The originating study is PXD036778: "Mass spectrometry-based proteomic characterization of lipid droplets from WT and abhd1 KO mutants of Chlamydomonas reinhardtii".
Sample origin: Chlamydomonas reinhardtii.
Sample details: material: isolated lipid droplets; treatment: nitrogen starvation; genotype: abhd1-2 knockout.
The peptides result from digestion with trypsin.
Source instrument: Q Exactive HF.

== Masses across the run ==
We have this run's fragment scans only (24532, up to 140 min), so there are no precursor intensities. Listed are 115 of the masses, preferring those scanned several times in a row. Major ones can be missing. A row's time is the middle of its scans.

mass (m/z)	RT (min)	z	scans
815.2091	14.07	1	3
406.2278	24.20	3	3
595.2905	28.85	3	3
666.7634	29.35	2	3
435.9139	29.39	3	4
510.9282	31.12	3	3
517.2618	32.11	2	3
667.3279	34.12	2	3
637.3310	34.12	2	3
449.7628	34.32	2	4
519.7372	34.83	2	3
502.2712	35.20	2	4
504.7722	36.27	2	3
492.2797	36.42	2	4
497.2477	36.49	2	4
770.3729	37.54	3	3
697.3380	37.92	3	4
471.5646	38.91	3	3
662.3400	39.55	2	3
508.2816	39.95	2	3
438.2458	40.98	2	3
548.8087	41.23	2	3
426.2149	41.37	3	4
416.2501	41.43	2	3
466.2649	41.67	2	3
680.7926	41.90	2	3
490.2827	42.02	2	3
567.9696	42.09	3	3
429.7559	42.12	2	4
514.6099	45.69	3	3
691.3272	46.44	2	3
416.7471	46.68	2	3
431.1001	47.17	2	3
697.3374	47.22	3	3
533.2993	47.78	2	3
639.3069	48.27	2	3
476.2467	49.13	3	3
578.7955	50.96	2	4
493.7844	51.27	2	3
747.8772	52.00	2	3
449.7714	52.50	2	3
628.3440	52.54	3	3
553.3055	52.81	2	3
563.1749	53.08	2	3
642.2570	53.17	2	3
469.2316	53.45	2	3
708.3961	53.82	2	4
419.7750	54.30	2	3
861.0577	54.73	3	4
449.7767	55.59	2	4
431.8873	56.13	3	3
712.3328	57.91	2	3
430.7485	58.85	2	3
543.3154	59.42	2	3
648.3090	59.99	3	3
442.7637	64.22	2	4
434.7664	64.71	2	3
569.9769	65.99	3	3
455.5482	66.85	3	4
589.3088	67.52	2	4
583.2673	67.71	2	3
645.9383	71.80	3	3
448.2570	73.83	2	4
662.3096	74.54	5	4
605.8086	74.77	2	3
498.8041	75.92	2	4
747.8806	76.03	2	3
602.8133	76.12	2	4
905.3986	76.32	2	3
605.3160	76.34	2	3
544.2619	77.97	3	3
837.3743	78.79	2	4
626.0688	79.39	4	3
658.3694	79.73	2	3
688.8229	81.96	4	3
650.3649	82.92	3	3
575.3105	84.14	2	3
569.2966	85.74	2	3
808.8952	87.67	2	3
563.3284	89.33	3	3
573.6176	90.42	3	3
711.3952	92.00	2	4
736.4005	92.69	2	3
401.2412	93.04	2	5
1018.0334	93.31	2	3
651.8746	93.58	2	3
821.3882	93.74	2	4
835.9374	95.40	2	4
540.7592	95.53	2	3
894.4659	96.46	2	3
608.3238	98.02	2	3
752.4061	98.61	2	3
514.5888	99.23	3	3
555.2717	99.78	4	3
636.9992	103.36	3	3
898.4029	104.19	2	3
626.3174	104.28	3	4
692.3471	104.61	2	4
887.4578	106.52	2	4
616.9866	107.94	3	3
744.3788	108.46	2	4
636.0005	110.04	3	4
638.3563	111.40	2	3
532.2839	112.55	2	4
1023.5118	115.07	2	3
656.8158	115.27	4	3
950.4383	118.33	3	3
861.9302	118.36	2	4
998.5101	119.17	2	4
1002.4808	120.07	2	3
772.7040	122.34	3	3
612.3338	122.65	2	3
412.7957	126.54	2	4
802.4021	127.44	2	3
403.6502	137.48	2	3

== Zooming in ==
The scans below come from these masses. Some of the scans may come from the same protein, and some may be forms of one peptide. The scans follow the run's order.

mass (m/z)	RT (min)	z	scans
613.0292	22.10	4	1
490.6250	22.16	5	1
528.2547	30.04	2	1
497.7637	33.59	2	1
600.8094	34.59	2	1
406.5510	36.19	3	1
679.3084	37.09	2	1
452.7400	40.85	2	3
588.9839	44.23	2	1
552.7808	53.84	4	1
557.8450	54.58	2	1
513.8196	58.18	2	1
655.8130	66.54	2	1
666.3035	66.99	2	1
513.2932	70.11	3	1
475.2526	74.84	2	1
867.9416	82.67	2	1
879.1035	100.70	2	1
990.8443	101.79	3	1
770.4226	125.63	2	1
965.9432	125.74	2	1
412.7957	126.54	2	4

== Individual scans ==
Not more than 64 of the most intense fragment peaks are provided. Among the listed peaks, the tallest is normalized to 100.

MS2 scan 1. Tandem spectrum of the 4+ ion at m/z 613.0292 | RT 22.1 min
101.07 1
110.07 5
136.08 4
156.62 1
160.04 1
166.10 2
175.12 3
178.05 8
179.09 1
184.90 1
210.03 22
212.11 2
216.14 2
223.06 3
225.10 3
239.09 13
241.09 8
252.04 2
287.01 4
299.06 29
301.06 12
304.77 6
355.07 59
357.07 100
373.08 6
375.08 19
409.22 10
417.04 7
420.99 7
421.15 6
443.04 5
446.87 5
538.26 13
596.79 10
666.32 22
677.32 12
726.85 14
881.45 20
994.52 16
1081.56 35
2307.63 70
Peak labels:
  175.12 y1 +R
  409.22 y3 +YA
  538.26 y4 +E
  666.32 y5 +Q
  881.45 y7 +SK
  994.52 y8 +L
  1081.56 y9 +S
  726.85 y12^2+ +M[+15.9949]SH
  101.07 a2
  110.07 imm(H)
First choice: AGQDGHM[+15.9949]NAVM[+15.9949]SHSLSKQEYAR
Match confidence: probable, 90%
Next best: n/a
Source protein: AB hydrolase-1 domain-containing protein (CHLRE_11g481250v5, A0A2K3D8Q3)

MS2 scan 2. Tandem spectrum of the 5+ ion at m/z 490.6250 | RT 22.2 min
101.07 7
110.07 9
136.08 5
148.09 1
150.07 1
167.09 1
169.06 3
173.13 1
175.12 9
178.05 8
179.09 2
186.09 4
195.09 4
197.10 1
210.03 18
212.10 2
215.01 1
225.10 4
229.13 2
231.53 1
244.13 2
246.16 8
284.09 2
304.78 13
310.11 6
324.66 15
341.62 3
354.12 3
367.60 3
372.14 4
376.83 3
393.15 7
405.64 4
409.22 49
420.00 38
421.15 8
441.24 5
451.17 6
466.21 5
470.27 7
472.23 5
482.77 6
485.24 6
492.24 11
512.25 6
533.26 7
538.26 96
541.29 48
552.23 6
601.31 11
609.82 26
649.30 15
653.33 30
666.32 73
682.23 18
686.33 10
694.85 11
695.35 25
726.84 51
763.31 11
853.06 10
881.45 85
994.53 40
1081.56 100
The same neutral mass as scan 1, at another charge and at about the same time. The peaks in common include that scan's y1, y3, y4, y5, y7, y8, y9 and y12^2+.
Peak labels:
  175.12 y1 +R
  246.16 y2 +A
  409.22 y3 +Y
  538.26 y4 +E
  666.32 y5 +Q
  881.45 y7 +SK
  994.53 y8 +L
  1081.56 y9 +S
  541.29 y9^2+
  609.82 y10^2+ +H
  653.33 y11^2+ +S
  726.84 y12^2+ +M[+15.9949]
  649.30 y5-NH3
  324.66 y5-H2O^2+
  694.85 y12-CH4SO^2+
  405.64 b8-NH3^2+
  101.07 a2
  229.13 a3
  167.09 GH-CO internal
  186.09 GQ internal
  195.09 GH internal
  197.10 SH-CO internal
  225.10 SH internal
  310.11 DGH internal
  110.07 imm(H)
First choice: AGQDGHM[+15.9949]NAVM[+15.9949]SHSLSKQEYAR
Match confidence: confident, 99%
Next best: n/a
Source protein: AB hydrolase-1 domain-containing protein (CHLRE_11g481250v5, A0A2K3D8Q3)

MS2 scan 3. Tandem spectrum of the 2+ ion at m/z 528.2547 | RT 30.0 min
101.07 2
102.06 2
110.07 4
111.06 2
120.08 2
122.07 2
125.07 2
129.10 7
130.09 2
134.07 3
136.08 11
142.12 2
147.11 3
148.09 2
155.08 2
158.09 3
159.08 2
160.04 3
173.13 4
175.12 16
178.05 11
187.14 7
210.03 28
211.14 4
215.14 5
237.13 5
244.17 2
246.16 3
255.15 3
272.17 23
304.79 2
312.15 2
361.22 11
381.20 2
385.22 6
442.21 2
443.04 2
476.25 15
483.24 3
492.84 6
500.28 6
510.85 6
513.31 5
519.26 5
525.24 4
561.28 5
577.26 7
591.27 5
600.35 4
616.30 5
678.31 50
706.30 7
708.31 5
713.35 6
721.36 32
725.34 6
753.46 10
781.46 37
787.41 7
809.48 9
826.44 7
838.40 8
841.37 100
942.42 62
Peak labels:
  175.12 y1 +R
  361.22 y3 +SV
  476.25 y4 +D
  591.27 y5 +D
  678.31 y6 +S
  841.37 y7 +Y
  942.42 y8 +T
  215.14 b2 +IT
  158.09 y1-NH3
  187.14 a2
  136.08 imm(Y)
First choice: ITYSDDSVR
Match confidence: confident, 99%
Next best: n/a
Source protein: Uncharacterized protein (CHLRE_07g326250v5, A0A2K3DJI9)

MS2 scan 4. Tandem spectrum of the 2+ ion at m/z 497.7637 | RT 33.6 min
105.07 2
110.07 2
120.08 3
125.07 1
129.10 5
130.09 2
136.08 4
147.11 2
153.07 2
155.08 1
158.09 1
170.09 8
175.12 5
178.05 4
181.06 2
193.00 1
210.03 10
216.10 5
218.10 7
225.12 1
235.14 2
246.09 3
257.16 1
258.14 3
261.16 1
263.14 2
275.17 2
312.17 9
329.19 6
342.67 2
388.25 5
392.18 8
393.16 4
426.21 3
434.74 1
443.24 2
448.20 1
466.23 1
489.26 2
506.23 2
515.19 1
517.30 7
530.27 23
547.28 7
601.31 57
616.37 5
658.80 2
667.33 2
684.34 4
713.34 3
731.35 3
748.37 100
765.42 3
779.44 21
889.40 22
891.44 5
Peak labels:
  147.11 y1 +K
  275.17 y2 +Q
  388.25 y3 +L
  517.30 y4 +E
  616.37 y5 +V
  779.44 y6 +Y
  216.10 b2 +SQ
  129.10 y1-H2O
  130.09 y1-NH3
  257.16 y2-H2O
  258.14 y2-NH3
  136.08 imm(Y)
First choice: SQYVELQK
Match confidence: probable, 90%
Next best: n/a
Source protein: AB hydrolase-1 domain-containing protein (CHLRE_11g481250v5, A0A2K3D8Q3)

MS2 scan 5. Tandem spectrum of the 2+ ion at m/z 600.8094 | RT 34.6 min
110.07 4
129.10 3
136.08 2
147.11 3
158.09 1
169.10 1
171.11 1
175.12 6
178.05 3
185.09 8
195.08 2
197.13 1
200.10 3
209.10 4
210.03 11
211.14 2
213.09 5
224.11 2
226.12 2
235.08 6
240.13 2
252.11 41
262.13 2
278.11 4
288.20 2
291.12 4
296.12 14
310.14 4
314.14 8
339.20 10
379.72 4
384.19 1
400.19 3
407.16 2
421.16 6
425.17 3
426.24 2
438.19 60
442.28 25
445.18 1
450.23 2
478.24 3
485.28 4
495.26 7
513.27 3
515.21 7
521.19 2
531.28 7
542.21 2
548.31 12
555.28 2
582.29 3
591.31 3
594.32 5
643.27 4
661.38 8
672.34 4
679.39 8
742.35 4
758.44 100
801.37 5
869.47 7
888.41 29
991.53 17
Peak labels:
  147.11 y1 +K
  548.31 y5
  758.44 y7 +PI
  379.72 y7^2+
  213.09 b2 +DP
  314.14 b3 +T
  129.10 y1-H2O
  531.28 y5-NH3
  869.47 y8-H2O
  195.08 b2-H2O
  296.12 b3-H2O
  425.17 b4-H2O
  185.09 a2
  339.20 PIQ internal
  426.24 PIQS internal
  513.27 PIQSS internal
First choice: DPTEPIQSSVK
Match confidence: confident, 99%
Next best: n/a
Source protein: ER membrane protein complex subunit 1 (CHLRE_01g042550v5, A0A2K3E7I4)

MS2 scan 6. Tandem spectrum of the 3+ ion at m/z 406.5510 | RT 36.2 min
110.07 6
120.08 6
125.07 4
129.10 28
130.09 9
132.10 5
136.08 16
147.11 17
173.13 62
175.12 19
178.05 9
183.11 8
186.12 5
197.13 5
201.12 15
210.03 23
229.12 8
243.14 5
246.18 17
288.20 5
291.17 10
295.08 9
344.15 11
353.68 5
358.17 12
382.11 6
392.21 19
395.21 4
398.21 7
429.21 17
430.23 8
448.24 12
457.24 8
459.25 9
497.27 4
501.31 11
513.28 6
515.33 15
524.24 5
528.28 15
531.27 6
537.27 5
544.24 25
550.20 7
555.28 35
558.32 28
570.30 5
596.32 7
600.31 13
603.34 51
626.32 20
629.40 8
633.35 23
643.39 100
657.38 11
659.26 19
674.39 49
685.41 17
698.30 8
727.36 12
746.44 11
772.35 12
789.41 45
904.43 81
Peak labels:
  147.11 y1 +K
  246.18 y2 +V
  603.34 y6
  674.39 y7 +A
  789.41 y8 +D
  395.21 y8^2+
  904.43 y9 +D
  201.12 b2 +SI
  129.10 y1-H2O
  130.09 y1-NH3
  183.11 b2-H2O
  173.13 a2
  344.15 LDD internal
  358.17 GGKD internal
First choice: SILDDAGGKDVK
Match confidence: confident, 99%
Next best: n/a
Source protein: Pyruvate kinase (CHLRE_05g234700v5, A0A2K3DST4)

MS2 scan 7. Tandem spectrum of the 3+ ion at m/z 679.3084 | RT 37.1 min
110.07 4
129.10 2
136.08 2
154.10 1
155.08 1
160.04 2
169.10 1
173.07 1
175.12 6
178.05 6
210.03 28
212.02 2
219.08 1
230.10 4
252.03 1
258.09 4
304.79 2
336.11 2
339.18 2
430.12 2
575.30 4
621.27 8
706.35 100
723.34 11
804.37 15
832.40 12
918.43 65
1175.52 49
Peak labels:
  175.12 y1 +R
  706.35 y6
  918.43 y8 +PD
  1175.52 y10 +PC[+57.0215]
  723.34 b8
  169.10 PA internal
  258.09 PC[+57.0215] internal
  110.07 imm(H)
  136.08 imm(Y)
First choice: GATHADAVHPC[+57.0215]PDPAAYER picked at isotope +1
Match confidence: probable, 90%
Next best: n/a
Source protein: AB hydrolase-1 domain-containing protein (CHLRE_11g481250v5, A0A2K3D8Q3)

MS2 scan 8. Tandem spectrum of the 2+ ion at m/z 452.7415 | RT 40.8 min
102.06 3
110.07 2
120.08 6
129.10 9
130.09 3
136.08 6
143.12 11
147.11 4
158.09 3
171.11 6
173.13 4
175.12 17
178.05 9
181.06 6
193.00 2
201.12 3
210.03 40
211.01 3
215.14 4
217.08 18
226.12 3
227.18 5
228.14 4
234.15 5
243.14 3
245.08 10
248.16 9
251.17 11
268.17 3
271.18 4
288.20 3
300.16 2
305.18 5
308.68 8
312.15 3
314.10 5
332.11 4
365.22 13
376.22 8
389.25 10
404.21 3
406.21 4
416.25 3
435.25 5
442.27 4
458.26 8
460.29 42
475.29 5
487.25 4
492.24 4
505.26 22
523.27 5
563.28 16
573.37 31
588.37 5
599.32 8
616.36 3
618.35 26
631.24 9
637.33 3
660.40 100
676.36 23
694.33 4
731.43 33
Peak labels:
  175.12 y1 +R
  288.20 y2 +I
  389.25 y3 +T
  460.29 y4 +A
  573.37 y5 +L
  660.40 y6 +S
  245.08 b2 +DE
  332.11 b3 +S
  158.09 y1-NH3
  271.18 y2-NH3
  442.27 y4-H2O
  314.10 b3-H2O
  217.08 a2
  102.06 imm(E)
First choice: DESLATIR
Match confidence: confident, 99%
Next best: n/a
Source protein: ER membrane protein complex subunit 1 (CHLRE_01g042550v5, A0A2K3E7I4)

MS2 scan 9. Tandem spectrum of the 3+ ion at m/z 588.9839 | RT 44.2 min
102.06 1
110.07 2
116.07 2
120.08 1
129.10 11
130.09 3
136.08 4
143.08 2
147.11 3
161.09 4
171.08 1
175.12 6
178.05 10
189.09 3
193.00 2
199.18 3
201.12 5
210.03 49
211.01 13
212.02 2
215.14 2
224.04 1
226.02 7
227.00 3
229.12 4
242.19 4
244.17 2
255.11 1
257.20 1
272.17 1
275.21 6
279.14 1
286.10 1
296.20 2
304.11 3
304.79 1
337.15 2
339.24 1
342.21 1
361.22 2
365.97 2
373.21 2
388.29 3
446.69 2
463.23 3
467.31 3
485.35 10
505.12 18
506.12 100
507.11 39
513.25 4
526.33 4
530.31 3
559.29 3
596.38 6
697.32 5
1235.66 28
Peak labels:
  147.11 y1 +K
  275.21 y2 +K
  388.29 y3 +I
  485.35 y4 +P
  1235.66 y10
  189.09 b2 +TS
  304.11 b3 +D
  129.10 y1-H2O
  130.09 y1-NH3
  257.20 y2-H2O
  596.38 y5-NH3
  171.08 b2-H2O
  286.10 b3-H2O
  161.09 a2
  136.08 imm(Y)
First choice: TSDLIDYDTKQPIKK
Match confidence: confident, 99%
Next best: n/a
Source protein: Pyruvate kinase (CHLRE_05g234700v5, A0A2K3DST4)

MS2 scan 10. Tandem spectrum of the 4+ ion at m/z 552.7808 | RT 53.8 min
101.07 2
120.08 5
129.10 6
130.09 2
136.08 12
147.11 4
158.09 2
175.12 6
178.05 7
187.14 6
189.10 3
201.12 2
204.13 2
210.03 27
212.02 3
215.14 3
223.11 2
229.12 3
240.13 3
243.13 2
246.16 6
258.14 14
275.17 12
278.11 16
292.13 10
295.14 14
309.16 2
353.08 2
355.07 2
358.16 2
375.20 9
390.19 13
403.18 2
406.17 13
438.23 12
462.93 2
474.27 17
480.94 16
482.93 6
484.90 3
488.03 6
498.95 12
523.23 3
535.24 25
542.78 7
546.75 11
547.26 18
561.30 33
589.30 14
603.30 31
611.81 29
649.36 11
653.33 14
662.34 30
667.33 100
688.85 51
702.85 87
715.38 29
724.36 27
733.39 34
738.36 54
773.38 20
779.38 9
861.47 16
Peak labels:
  175.12 y1 +R
  246.16 y2 +A
  375.20 y3 +E
  474.27 y4 +V
  561.30 y5 +S
  662.34 y6 +T
  733.39 y7 +A
  438.23 y9^2+ +AA
  779.38 b6
  390.19 b6^2+
  546.75 b9^2+ +PSE
  603.30 b10^2+ +L
  667.33 b11^2+ +Q
  702.85 b12^2+ +A
  738.36 b13^2+ +A
  158.09 y1-NH3
  715.38 y7-H2O
  223.11 a2
  201.12 VE-CO internal
  229.12 VE internal
  101.07 imm(Q)
  136.08 imm(Y)
First choice: SYTRRDPSELQAAATSVEAR
Match confidence: confident, 99%
Next best: n/a
Source protein: Mitochondrial NADH:ubiquinone oxidoreductase 16 kDa subunit (CHLRE_08g378050v5, Q6QAY0)

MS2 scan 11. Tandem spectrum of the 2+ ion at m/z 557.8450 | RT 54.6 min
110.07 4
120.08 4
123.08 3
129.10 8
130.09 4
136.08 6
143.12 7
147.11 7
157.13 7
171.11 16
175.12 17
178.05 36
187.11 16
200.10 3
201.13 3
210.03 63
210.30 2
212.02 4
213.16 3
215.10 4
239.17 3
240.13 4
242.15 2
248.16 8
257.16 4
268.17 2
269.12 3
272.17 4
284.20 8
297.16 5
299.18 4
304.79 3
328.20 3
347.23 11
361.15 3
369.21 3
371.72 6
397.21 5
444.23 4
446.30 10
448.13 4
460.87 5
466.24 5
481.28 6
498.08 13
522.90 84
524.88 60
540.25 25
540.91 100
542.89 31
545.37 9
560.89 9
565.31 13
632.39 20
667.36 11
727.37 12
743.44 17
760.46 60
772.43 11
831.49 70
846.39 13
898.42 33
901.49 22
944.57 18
Peak labels:
  147.11 y1 +K
  248.16 y2 +T
  347.23 y3 +V
  446.30 y4 +V
  545.37 y5 +V
  632.39 y6 +S
  760.46 y7 +Q
  831.49 y8 +A
  944.57 y9 +L
  171.11 b2 +VA
  284.20 b3 +L
  129.10 y1-H2O
  130.09 y1-NH3
  371.72 y7-H2O^2+
  143.12 a2
First choice: VALAQSVVVTK
Match confidence: confident, 99%
Next best: n/a
Source protein: Pyruvate kinase (CHLRE_05g234700v5, A0A2K3DST4)

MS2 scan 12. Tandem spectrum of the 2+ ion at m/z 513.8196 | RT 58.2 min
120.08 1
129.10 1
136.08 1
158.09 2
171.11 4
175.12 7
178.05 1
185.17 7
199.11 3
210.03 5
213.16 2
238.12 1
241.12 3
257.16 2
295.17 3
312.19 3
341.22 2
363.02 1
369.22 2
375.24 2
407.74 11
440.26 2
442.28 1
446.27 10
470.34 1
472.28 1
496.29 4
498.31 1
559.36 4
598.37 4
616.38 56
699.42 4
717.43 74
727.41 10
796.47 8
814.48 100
Peak labels:
  175.12 y1 +R
  375.24 y3 +VT
  446.27 y4 +A
  559.36 y5 +L
  616.38 y6 +G
  717.43 y7 +T
  814.48 y8 +P
  407.74 y8^2+
  213.16 b2 +IV
  158.09 y1-NH3
  598.37 y6-H2O
  699.42 y7-H2O
  796.47 y8-H2O
  185.17 a2
  171.11 GL internal
  199.11 PT internal
  369.22 PTGL internal
First choice: IVPTGLAVTR
Match confidence: confident, 99%
Next best: n/a
Source protein: ER membrane protein complex subunit 1 (CHLRE_01g042550v5, A0A2K3E7I4)

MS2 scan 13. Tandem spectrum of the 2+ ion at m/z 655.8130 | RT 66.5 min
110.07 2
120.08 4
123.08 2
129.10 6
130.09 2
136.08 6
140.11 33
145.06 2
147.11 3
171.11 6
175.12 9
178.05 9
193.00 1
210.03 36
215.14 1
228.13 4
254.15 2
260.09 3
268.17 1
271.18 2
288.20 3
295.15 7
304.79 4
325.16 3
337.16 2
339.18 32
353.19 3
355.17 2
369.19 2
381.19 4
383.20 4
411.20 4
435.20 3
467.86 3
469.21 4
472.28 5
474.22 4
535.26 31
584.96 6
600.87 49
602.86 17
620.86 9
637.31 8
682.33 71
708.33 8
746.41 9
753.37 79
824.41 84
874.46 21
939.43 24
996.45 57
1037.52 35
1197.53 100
Peak labels:
  175.12 y1 +R
  288.20 y2 +L
  535.26 y4 +SC[+57.0215]
  682.33 y5 +F
  753.37 y6 +A
  824.41 y7 +A
  939.43 y8 +D
  996.45 y9 +G
  1197.53 y12 +GGS
  171.11 b2 +LG
  228.13 b3 +G
  271.18 y2-NH3
  469.21 b6-H2O
  145.06 GS internal
  260.09 SGD internal
  120.08 imm(F)
First choice: LGGSGDAAFSC[+57.0215]LR
Match confidence: confident, 99%
Next best: n/a
Source protein: ER membrane protein complex subunit 1 (CHLRE_01g042550v5, A0A2K3E7I4)

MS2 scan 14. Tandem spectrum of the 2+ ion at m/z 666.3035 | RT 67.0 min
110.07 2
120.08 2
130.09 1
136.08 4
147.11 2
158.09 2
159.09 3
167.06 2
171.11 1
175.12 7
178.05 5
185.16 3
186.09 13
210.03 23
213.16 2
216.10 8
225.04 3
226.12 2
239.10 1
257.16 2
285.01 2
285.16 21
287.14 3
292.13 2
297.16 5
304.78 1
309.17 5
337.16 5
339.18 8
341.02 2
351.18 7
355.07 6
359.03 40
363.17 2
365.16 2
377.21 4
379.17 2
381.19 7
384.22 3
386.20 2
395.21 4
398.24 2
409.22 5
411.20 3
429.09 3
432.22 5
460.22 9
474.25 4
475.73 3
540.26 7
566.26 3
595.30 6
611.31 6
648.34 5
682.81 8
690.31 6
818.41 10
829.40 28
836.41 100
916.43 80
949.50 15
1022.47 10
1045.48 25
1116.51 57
Peak labels:
  175.12 y1 +R
  409.22 y3 +YA
  595.30 y4 +W
  829.40 y6 +YA
  916.43 y7 +S
  1045.48 y8 +E
  1116.51 y9 +A
  216.10 b2 +TN
  287.14 b3 +A
  158.09 y1-NH3
  136.08 imm(Y)
First choice: TNAESYAWYAR
Match confidence: confident, 99%
Next best: n/a
Source protein: Uncharacterized protein (CHLRE_07g326250v5, A0A2K3DJI9)

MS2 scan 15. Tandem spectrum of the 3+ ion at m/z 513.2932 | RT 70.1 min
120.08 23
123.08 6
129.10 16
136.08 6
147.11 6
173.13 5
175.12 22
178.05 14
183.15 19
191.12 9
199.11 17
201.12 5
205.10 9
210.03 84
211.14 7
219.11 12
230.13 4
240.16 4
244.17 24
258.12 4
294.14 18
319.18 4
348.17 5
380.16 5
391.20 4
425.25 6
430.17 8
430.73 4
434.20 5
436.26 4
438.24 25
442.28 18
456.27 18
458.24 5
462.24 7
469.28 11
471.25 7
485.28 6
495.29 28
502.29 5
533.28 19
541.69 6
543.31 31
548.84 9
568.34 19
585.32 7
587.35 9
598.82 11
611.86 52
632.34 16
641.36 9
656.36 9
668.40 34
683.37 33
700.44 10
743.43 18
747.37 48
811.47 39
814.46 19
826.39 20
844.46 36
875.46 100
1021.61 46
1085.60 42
Peak labels:
  147.11 y1 +K
  244.17 y2 +P
  391.20 y3 +M[+15.9949]
  462.24 y4 +A
  533.28 y5 +A
  632.34 y6 +V
  747.37 y7 +D
  875.46 y8 +K
  438.24 y8^2+
  1085.60 y10 +PI
  543.31 y10^2+
  656.36 y12^2+ +PE
  129.10 y1-H2O
  469.28 y5-CH4SO
  683.37 y7-CH4SO
  811.47 y8-CH4SO
  1021.61 y10-CH4SO
  598.82 y11-H2O^2+
First choice: LLPEPIKDVAAM[+15.9949]PK
Match confidence: confident, 99%
Next best: n/a
Source protein: Pyruvate kinase (CHLRE_05g234700v5, A0A2K3DST4)

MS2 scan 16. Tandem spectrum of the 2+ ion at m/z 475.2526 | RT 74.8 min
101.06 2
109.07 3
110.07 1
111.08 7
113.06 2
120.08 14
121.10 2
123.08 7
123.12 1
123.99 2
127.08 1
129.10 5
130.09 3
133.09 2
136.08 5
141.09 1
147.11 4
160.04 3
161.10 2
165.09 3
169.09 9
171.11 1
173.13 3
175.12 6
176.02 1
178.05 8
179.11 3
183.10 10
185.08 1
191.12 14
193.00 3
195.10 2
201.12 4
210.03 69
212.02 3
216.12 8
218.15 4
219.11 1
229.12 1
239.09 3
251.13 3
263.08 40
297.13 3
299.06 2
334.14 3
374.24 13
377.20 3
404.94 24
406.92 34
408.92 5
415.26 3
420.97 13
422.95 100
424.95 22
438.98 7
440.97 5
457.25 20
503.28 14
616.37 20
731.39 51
Peak labels:
  147.11 y1 +K
  374.24 y4 +GGL
  503.28 y5 +E
  616.37 y6 +L
  731.39 y7 +D
  219.11 b2 +AF
  334.14 b3 +D
  129.10 y1-H2O
  130.09 y1-NH3
  179.11 y4-NH3^2+
  191.12 a2
  120.08 imm(F)
First choice: AFDLEGGLK
Match confidence: confident, 99%
Next best: n/a
Source protein: ER membrane protein complex subunit 1 (CHLRE_01g042550v5, A0A2K3E7I4)

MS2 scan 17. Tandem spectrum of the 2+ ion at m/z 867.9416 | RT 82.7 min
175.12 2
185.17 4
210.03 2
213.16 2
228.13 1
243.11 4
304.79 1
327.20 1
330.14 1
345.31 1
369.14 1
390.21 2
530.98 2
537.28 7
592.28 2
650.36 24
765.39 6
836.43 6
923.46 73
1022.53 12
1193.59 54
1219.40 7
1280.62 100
Peak labels:
  175.12 y1 +R
  390.21 y3 +NT
  537.28 y4 +F
  650.36 y5 +I
  765.39 y6 +D
  836.43 y7 +A
  923.46 y8 +S
  1022.53 y9 +V
  1193.59 y11 +GN
  1280.62 y12 +S
  213.16 b2 +VI
  327.20 b3 +N
  185.17 a2
  228.13 IN internal
  243.11 NQ internal
First choice: VINQSGNVSADIFNTR
Match confidence: confident, 99%
Next best: n/a
Source protein: Protein kinase domain-containing protein (CHLRE_06g310100v5, A0A2K3DRM4)

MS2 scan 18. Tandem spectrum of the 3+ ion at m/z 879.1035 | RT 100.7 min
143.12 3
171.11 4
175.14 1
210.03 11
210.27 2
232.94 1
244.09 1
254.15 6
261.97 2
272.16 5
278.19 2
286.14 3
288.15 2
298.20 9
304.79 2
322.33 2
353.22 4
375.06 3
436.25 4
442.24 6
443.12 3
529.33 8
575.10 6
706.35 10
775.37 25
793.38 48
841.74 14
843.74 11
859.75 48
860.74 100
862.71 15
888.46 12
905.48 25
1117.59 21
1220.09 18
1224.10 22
Peak labels: none
First choice: unassigned

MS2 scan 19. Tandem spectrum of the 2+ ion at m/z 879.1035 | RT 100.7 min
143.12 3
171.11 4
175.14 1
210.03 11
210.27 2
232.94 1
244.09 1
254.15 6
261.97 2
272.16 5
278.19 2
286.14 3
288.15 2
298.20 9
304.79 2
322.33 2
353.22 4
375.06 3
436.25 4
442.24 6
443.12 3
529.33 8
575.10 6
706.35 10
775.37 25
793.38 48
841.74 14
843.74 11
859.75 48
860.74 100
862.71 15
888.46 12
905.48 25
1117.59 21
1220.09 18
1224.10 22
Peak labels: none
First choice: no reliable match

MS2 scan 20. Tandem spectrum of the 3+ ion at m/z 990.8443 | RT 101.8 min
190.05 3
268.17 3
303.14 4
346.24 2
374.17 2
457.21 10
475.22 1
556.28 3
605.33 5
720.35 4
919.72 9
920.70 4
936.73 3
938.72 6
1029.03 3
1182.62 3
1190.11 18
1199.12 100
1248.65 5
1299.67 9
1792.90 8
Peak labels:
  346.24 y3 +AKK
  605.33 y6 +GSD
  720.35 y7 +D
  1029.03 y20^2+
  1199.12 y24^2+
  1248.65 y25^2+ +V
  190.05 b1 +[+42.0106]-M[+15.9949]
  303.14 b2 +L
  374.17 b3 +A
  475.22 b4 +T
  1190.11 y24-H2O^2+
  457.21 b4-H2O
  556.28 b5-H2O
  268.17 VPA internal
First choice: [+42.0106]-M[+15.9949]LATVPATASQGLNVSRPAVLDDGSDAKK
Match confidence: probable, 90%
Next best: n/a
Source protein: AB hydrolase-1 domain-containing protein (CHLRE_11g481250v5, A0A2K3D8Q3)

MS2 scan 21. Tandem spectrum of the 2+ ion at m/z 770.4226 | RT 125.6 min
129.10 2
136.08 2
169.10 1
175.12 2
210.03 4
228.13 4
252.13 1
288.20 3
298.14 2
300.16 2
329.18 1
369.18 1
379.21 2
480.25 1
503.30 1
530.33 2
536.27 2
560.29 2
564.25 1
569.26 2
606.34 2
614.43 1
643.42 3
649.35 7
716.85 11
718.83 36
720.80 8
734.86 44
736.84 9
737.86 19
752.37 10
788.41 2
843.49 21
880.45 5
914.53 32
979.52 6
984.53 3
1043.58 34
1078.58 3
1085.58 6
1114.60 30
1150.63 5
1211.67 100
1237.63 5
Peak labels:
  175.12 y1 +R
  288.20 y2 +L
  530.33 y4 +LE
  643.42 y5 +L
  843.49 y7 +AE
  914.53 y8 +A
  1043.58 y9 +E
  1114.60 y10 +A
  1211.67 y11 +P
  606.34 y11^2+
  228.13 b2 +LN
  329.18 b3 +T
  480.25 b5-NH3
  169.10 PA internal
  298.14 PAE internal
  369.18 PAEA internal
First choice: LNTPAEAAELLELR
Match confidence: confident, 99%
Next best: n/a
Source protein: ER membrane protein complex subunit 1 (CHLRE_01g042550v5, A0A2K3E7I4)

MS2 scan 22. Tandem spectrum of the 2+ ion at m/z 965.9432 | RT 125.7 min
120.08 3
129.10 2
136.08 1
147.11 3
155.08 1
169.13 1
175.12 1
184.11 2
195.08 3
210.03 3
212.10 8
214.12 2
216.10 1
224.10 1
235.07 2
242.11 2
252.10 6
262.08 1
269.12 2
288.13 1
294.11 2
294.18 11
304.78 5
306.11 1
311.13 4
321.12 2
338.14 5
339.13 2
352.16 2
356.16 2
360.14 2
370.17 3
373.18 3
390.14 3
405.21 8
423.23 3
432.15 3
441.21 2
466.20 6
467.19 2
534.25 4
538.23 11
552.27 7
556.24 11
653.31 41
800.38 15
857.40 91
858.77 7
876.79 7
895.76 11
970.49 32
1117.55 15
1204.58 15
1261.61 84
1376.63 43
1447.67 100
Peak labels:
  147.11 y1 +K
  294.18 y2 +F
  423.23 y3 +E
  552.27 y4 +E
  653.31 y5 +T
  800.38 y6 +F
  857.40 y7 +G
  970.49 y8 +L
  1117.55 y9 +F
  1204.58 y10 +S
  1261.61 y11 +G
  1376.63 y12 +D
  1447.67 y13 +A
  212.10 b2 +NP
  269.12 b3 +G
  356.16 b4 +S
  129.10 y1-H2O
  405.21 y3-H2O
  534.25 y4-H2O
  195.08 b2-NH3
  252.10 b3-NH3
  338.14 b4-H2O
  339.13 b4-NH3
  466.20 b5-H2O
  467.19 b5-NH3
  538.23 b6-NH3
  184.11 a2
  155.08 PG internal
  216.10 SQ internal
  224.10 PGS-H2O internal
  242.11 PGS internal
  370.17 PGSQ internal
  441.21 PGSQA internal
  556.24 PGSQAD internal
  120.08 imm(F)
First choice: NPGSQADGSFLGFTEEFK
Match confidence: confident, 99%
Next best: n/a
Source protein: Chlorophyll a-b binding protein, chloroplastic (LhcI-7, Q75VY4)

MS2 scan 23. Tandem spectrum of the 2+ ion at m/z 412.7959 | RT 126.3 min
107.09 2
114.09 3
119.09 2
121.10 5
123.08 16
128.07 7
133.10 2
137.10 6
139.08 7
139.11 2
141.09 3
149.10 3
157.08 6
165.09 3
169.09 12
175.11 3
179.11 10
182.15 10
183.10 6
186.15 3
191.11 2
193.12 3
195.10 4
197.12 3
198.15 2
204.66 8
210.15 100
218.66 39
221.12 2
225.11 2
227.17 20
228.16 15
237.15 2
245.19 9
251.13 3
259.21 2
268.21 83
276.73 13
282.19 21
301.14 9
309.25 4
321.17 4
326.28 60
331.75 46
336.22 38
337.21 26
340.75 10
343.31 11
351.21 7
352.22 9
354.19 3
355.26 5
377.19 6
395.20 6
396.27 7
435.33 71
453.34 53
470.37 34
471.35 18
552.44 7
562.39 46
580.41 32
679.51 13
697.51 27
Peak labels: none
First choice: no confident match

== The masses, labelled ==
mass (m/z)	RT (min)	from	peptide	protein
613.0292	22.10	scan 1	AGQDGHM[+15.9949]NAVM[+15.9949]SHSLSKQEYAR	AB hydrolase-1 domain-containing protein (A0A2K3D8Q3)
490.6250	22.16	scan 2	AGQDGHM[+15.9949]NAVM[+15.9949]SHSLSKQEYAR	AB hydrolase-1 domain-containing protein (A0A2K3D8Q3)
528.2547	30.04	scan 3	ITYSDDSVR	Uncharacterized protein (A0A2K3DJI9)
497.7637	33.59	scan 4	SQYVELQK	AB hydrolase-1 domain-containing protein (A0A2K3D8Q3)
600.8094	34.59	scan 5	DPTEPIQSSVK	ER membrane protein complex subunit 1 (A0A2K3E7I4)
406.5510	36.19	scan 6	SILDDAGGKDVK	Pyruvate kinase (A0A2K3DST4)
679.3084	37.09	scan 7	GATHADAVHPC[+57.0215]PDPAAYER picked at isotope +1	AB hydrolase-1 domain-containing protein (A0A2K3D8Q3)
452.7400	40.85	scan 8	DESLATIR	ER membrane protein complex subunit 1 (A0A2K3E7I4)
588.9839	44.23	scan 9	TSDLIDYDTKQPIKK	Pyruvate kinase (A0A2K3DST4)
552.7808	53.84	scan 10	SYTRRDPSELQAAATSVEAR	Mitochondrial NADH:ubiquinone oxidoreductase 16 kDa subunit (Q6QAY0)
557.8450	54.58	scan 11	VALAQSVVVTK	Pyruvate kinase (A0A2K3DST4)
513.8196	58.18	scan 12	IVPTGLAVTR	ER membrane protein complex subunit 1 (A0A2K3E7I4)
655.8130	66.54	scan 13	LGGSGDAAFSC[+57.0215]LR	ER membrane protein complex subunit 1 (A0A2K3E7I4)
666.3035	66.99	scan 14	TNAESYAWYAR	Uncharacterized protein (A0A2K3DJI9)
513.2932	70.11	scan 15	LLPEPIKDVAAM[+15.9949]PK	Pyruvate kinase (A0A2K3DST4)
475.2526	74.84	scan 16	AFDLEGGLK	ER membrane protein complex subunit 1 (A0A2K3E7I4)
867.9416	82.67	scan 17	VINQSGNVSADIFNTR	Protein kinase domain-containing protein (A0A2K3DRM4)
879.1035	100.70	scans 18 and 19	not assigned	-
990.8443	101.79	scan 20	[+42.0106]-M[+15.9949]LATVPATASQGLNVSRPAVLDDGSDAKK	AB hydrolase-1 domain-containing protein (A0A2K3D8Q3)
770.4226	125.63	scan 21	LNTPAEAAELLELR	ER membrane protein complex subunit 1 (A0A2K3E7I4)
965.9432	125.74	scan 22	NPGSQADGSFLGFTEEFK	LhcI-7
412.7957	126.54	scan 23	not assigned	-

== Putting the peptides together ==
- Scans 1, 2, 4, 7 and 20: 4 peptides of AB hydrolase-1 domain-containing protein (CHLRE_11g481250v5, A0A2K3D8Q3). These scans cover residues 1-29, 248-255, 263-284 and 351-369 of its 381 residues.
- Scans 3 and 14: 2 peptides of Uncharacterized protein (CHLRE_07g326250v5, A0A2K3DJI9). These scans cover residues 40-48 and 65-75 of its 235 residues.
- Scans 5, 8, 12, 13, 16 and 21: 6 peptides of ER membrane protein complex subunit 1 (CHLRE_01g042550v5, A0A2K3E7I4). These scans cover residues 109-117, 246-258, 412-419, 460-473, 676-686 and 819-828 of its 972 residues.
- Scans 6, 9, 11 and 15: 4 peptides of Pyruvate kinase (CHLRE_05g234700v5, A0A2K3DST4). These scans cover residues 1480-1491, 1698-1711, 1882-1896 and 2080-2090 of its 2306 residues.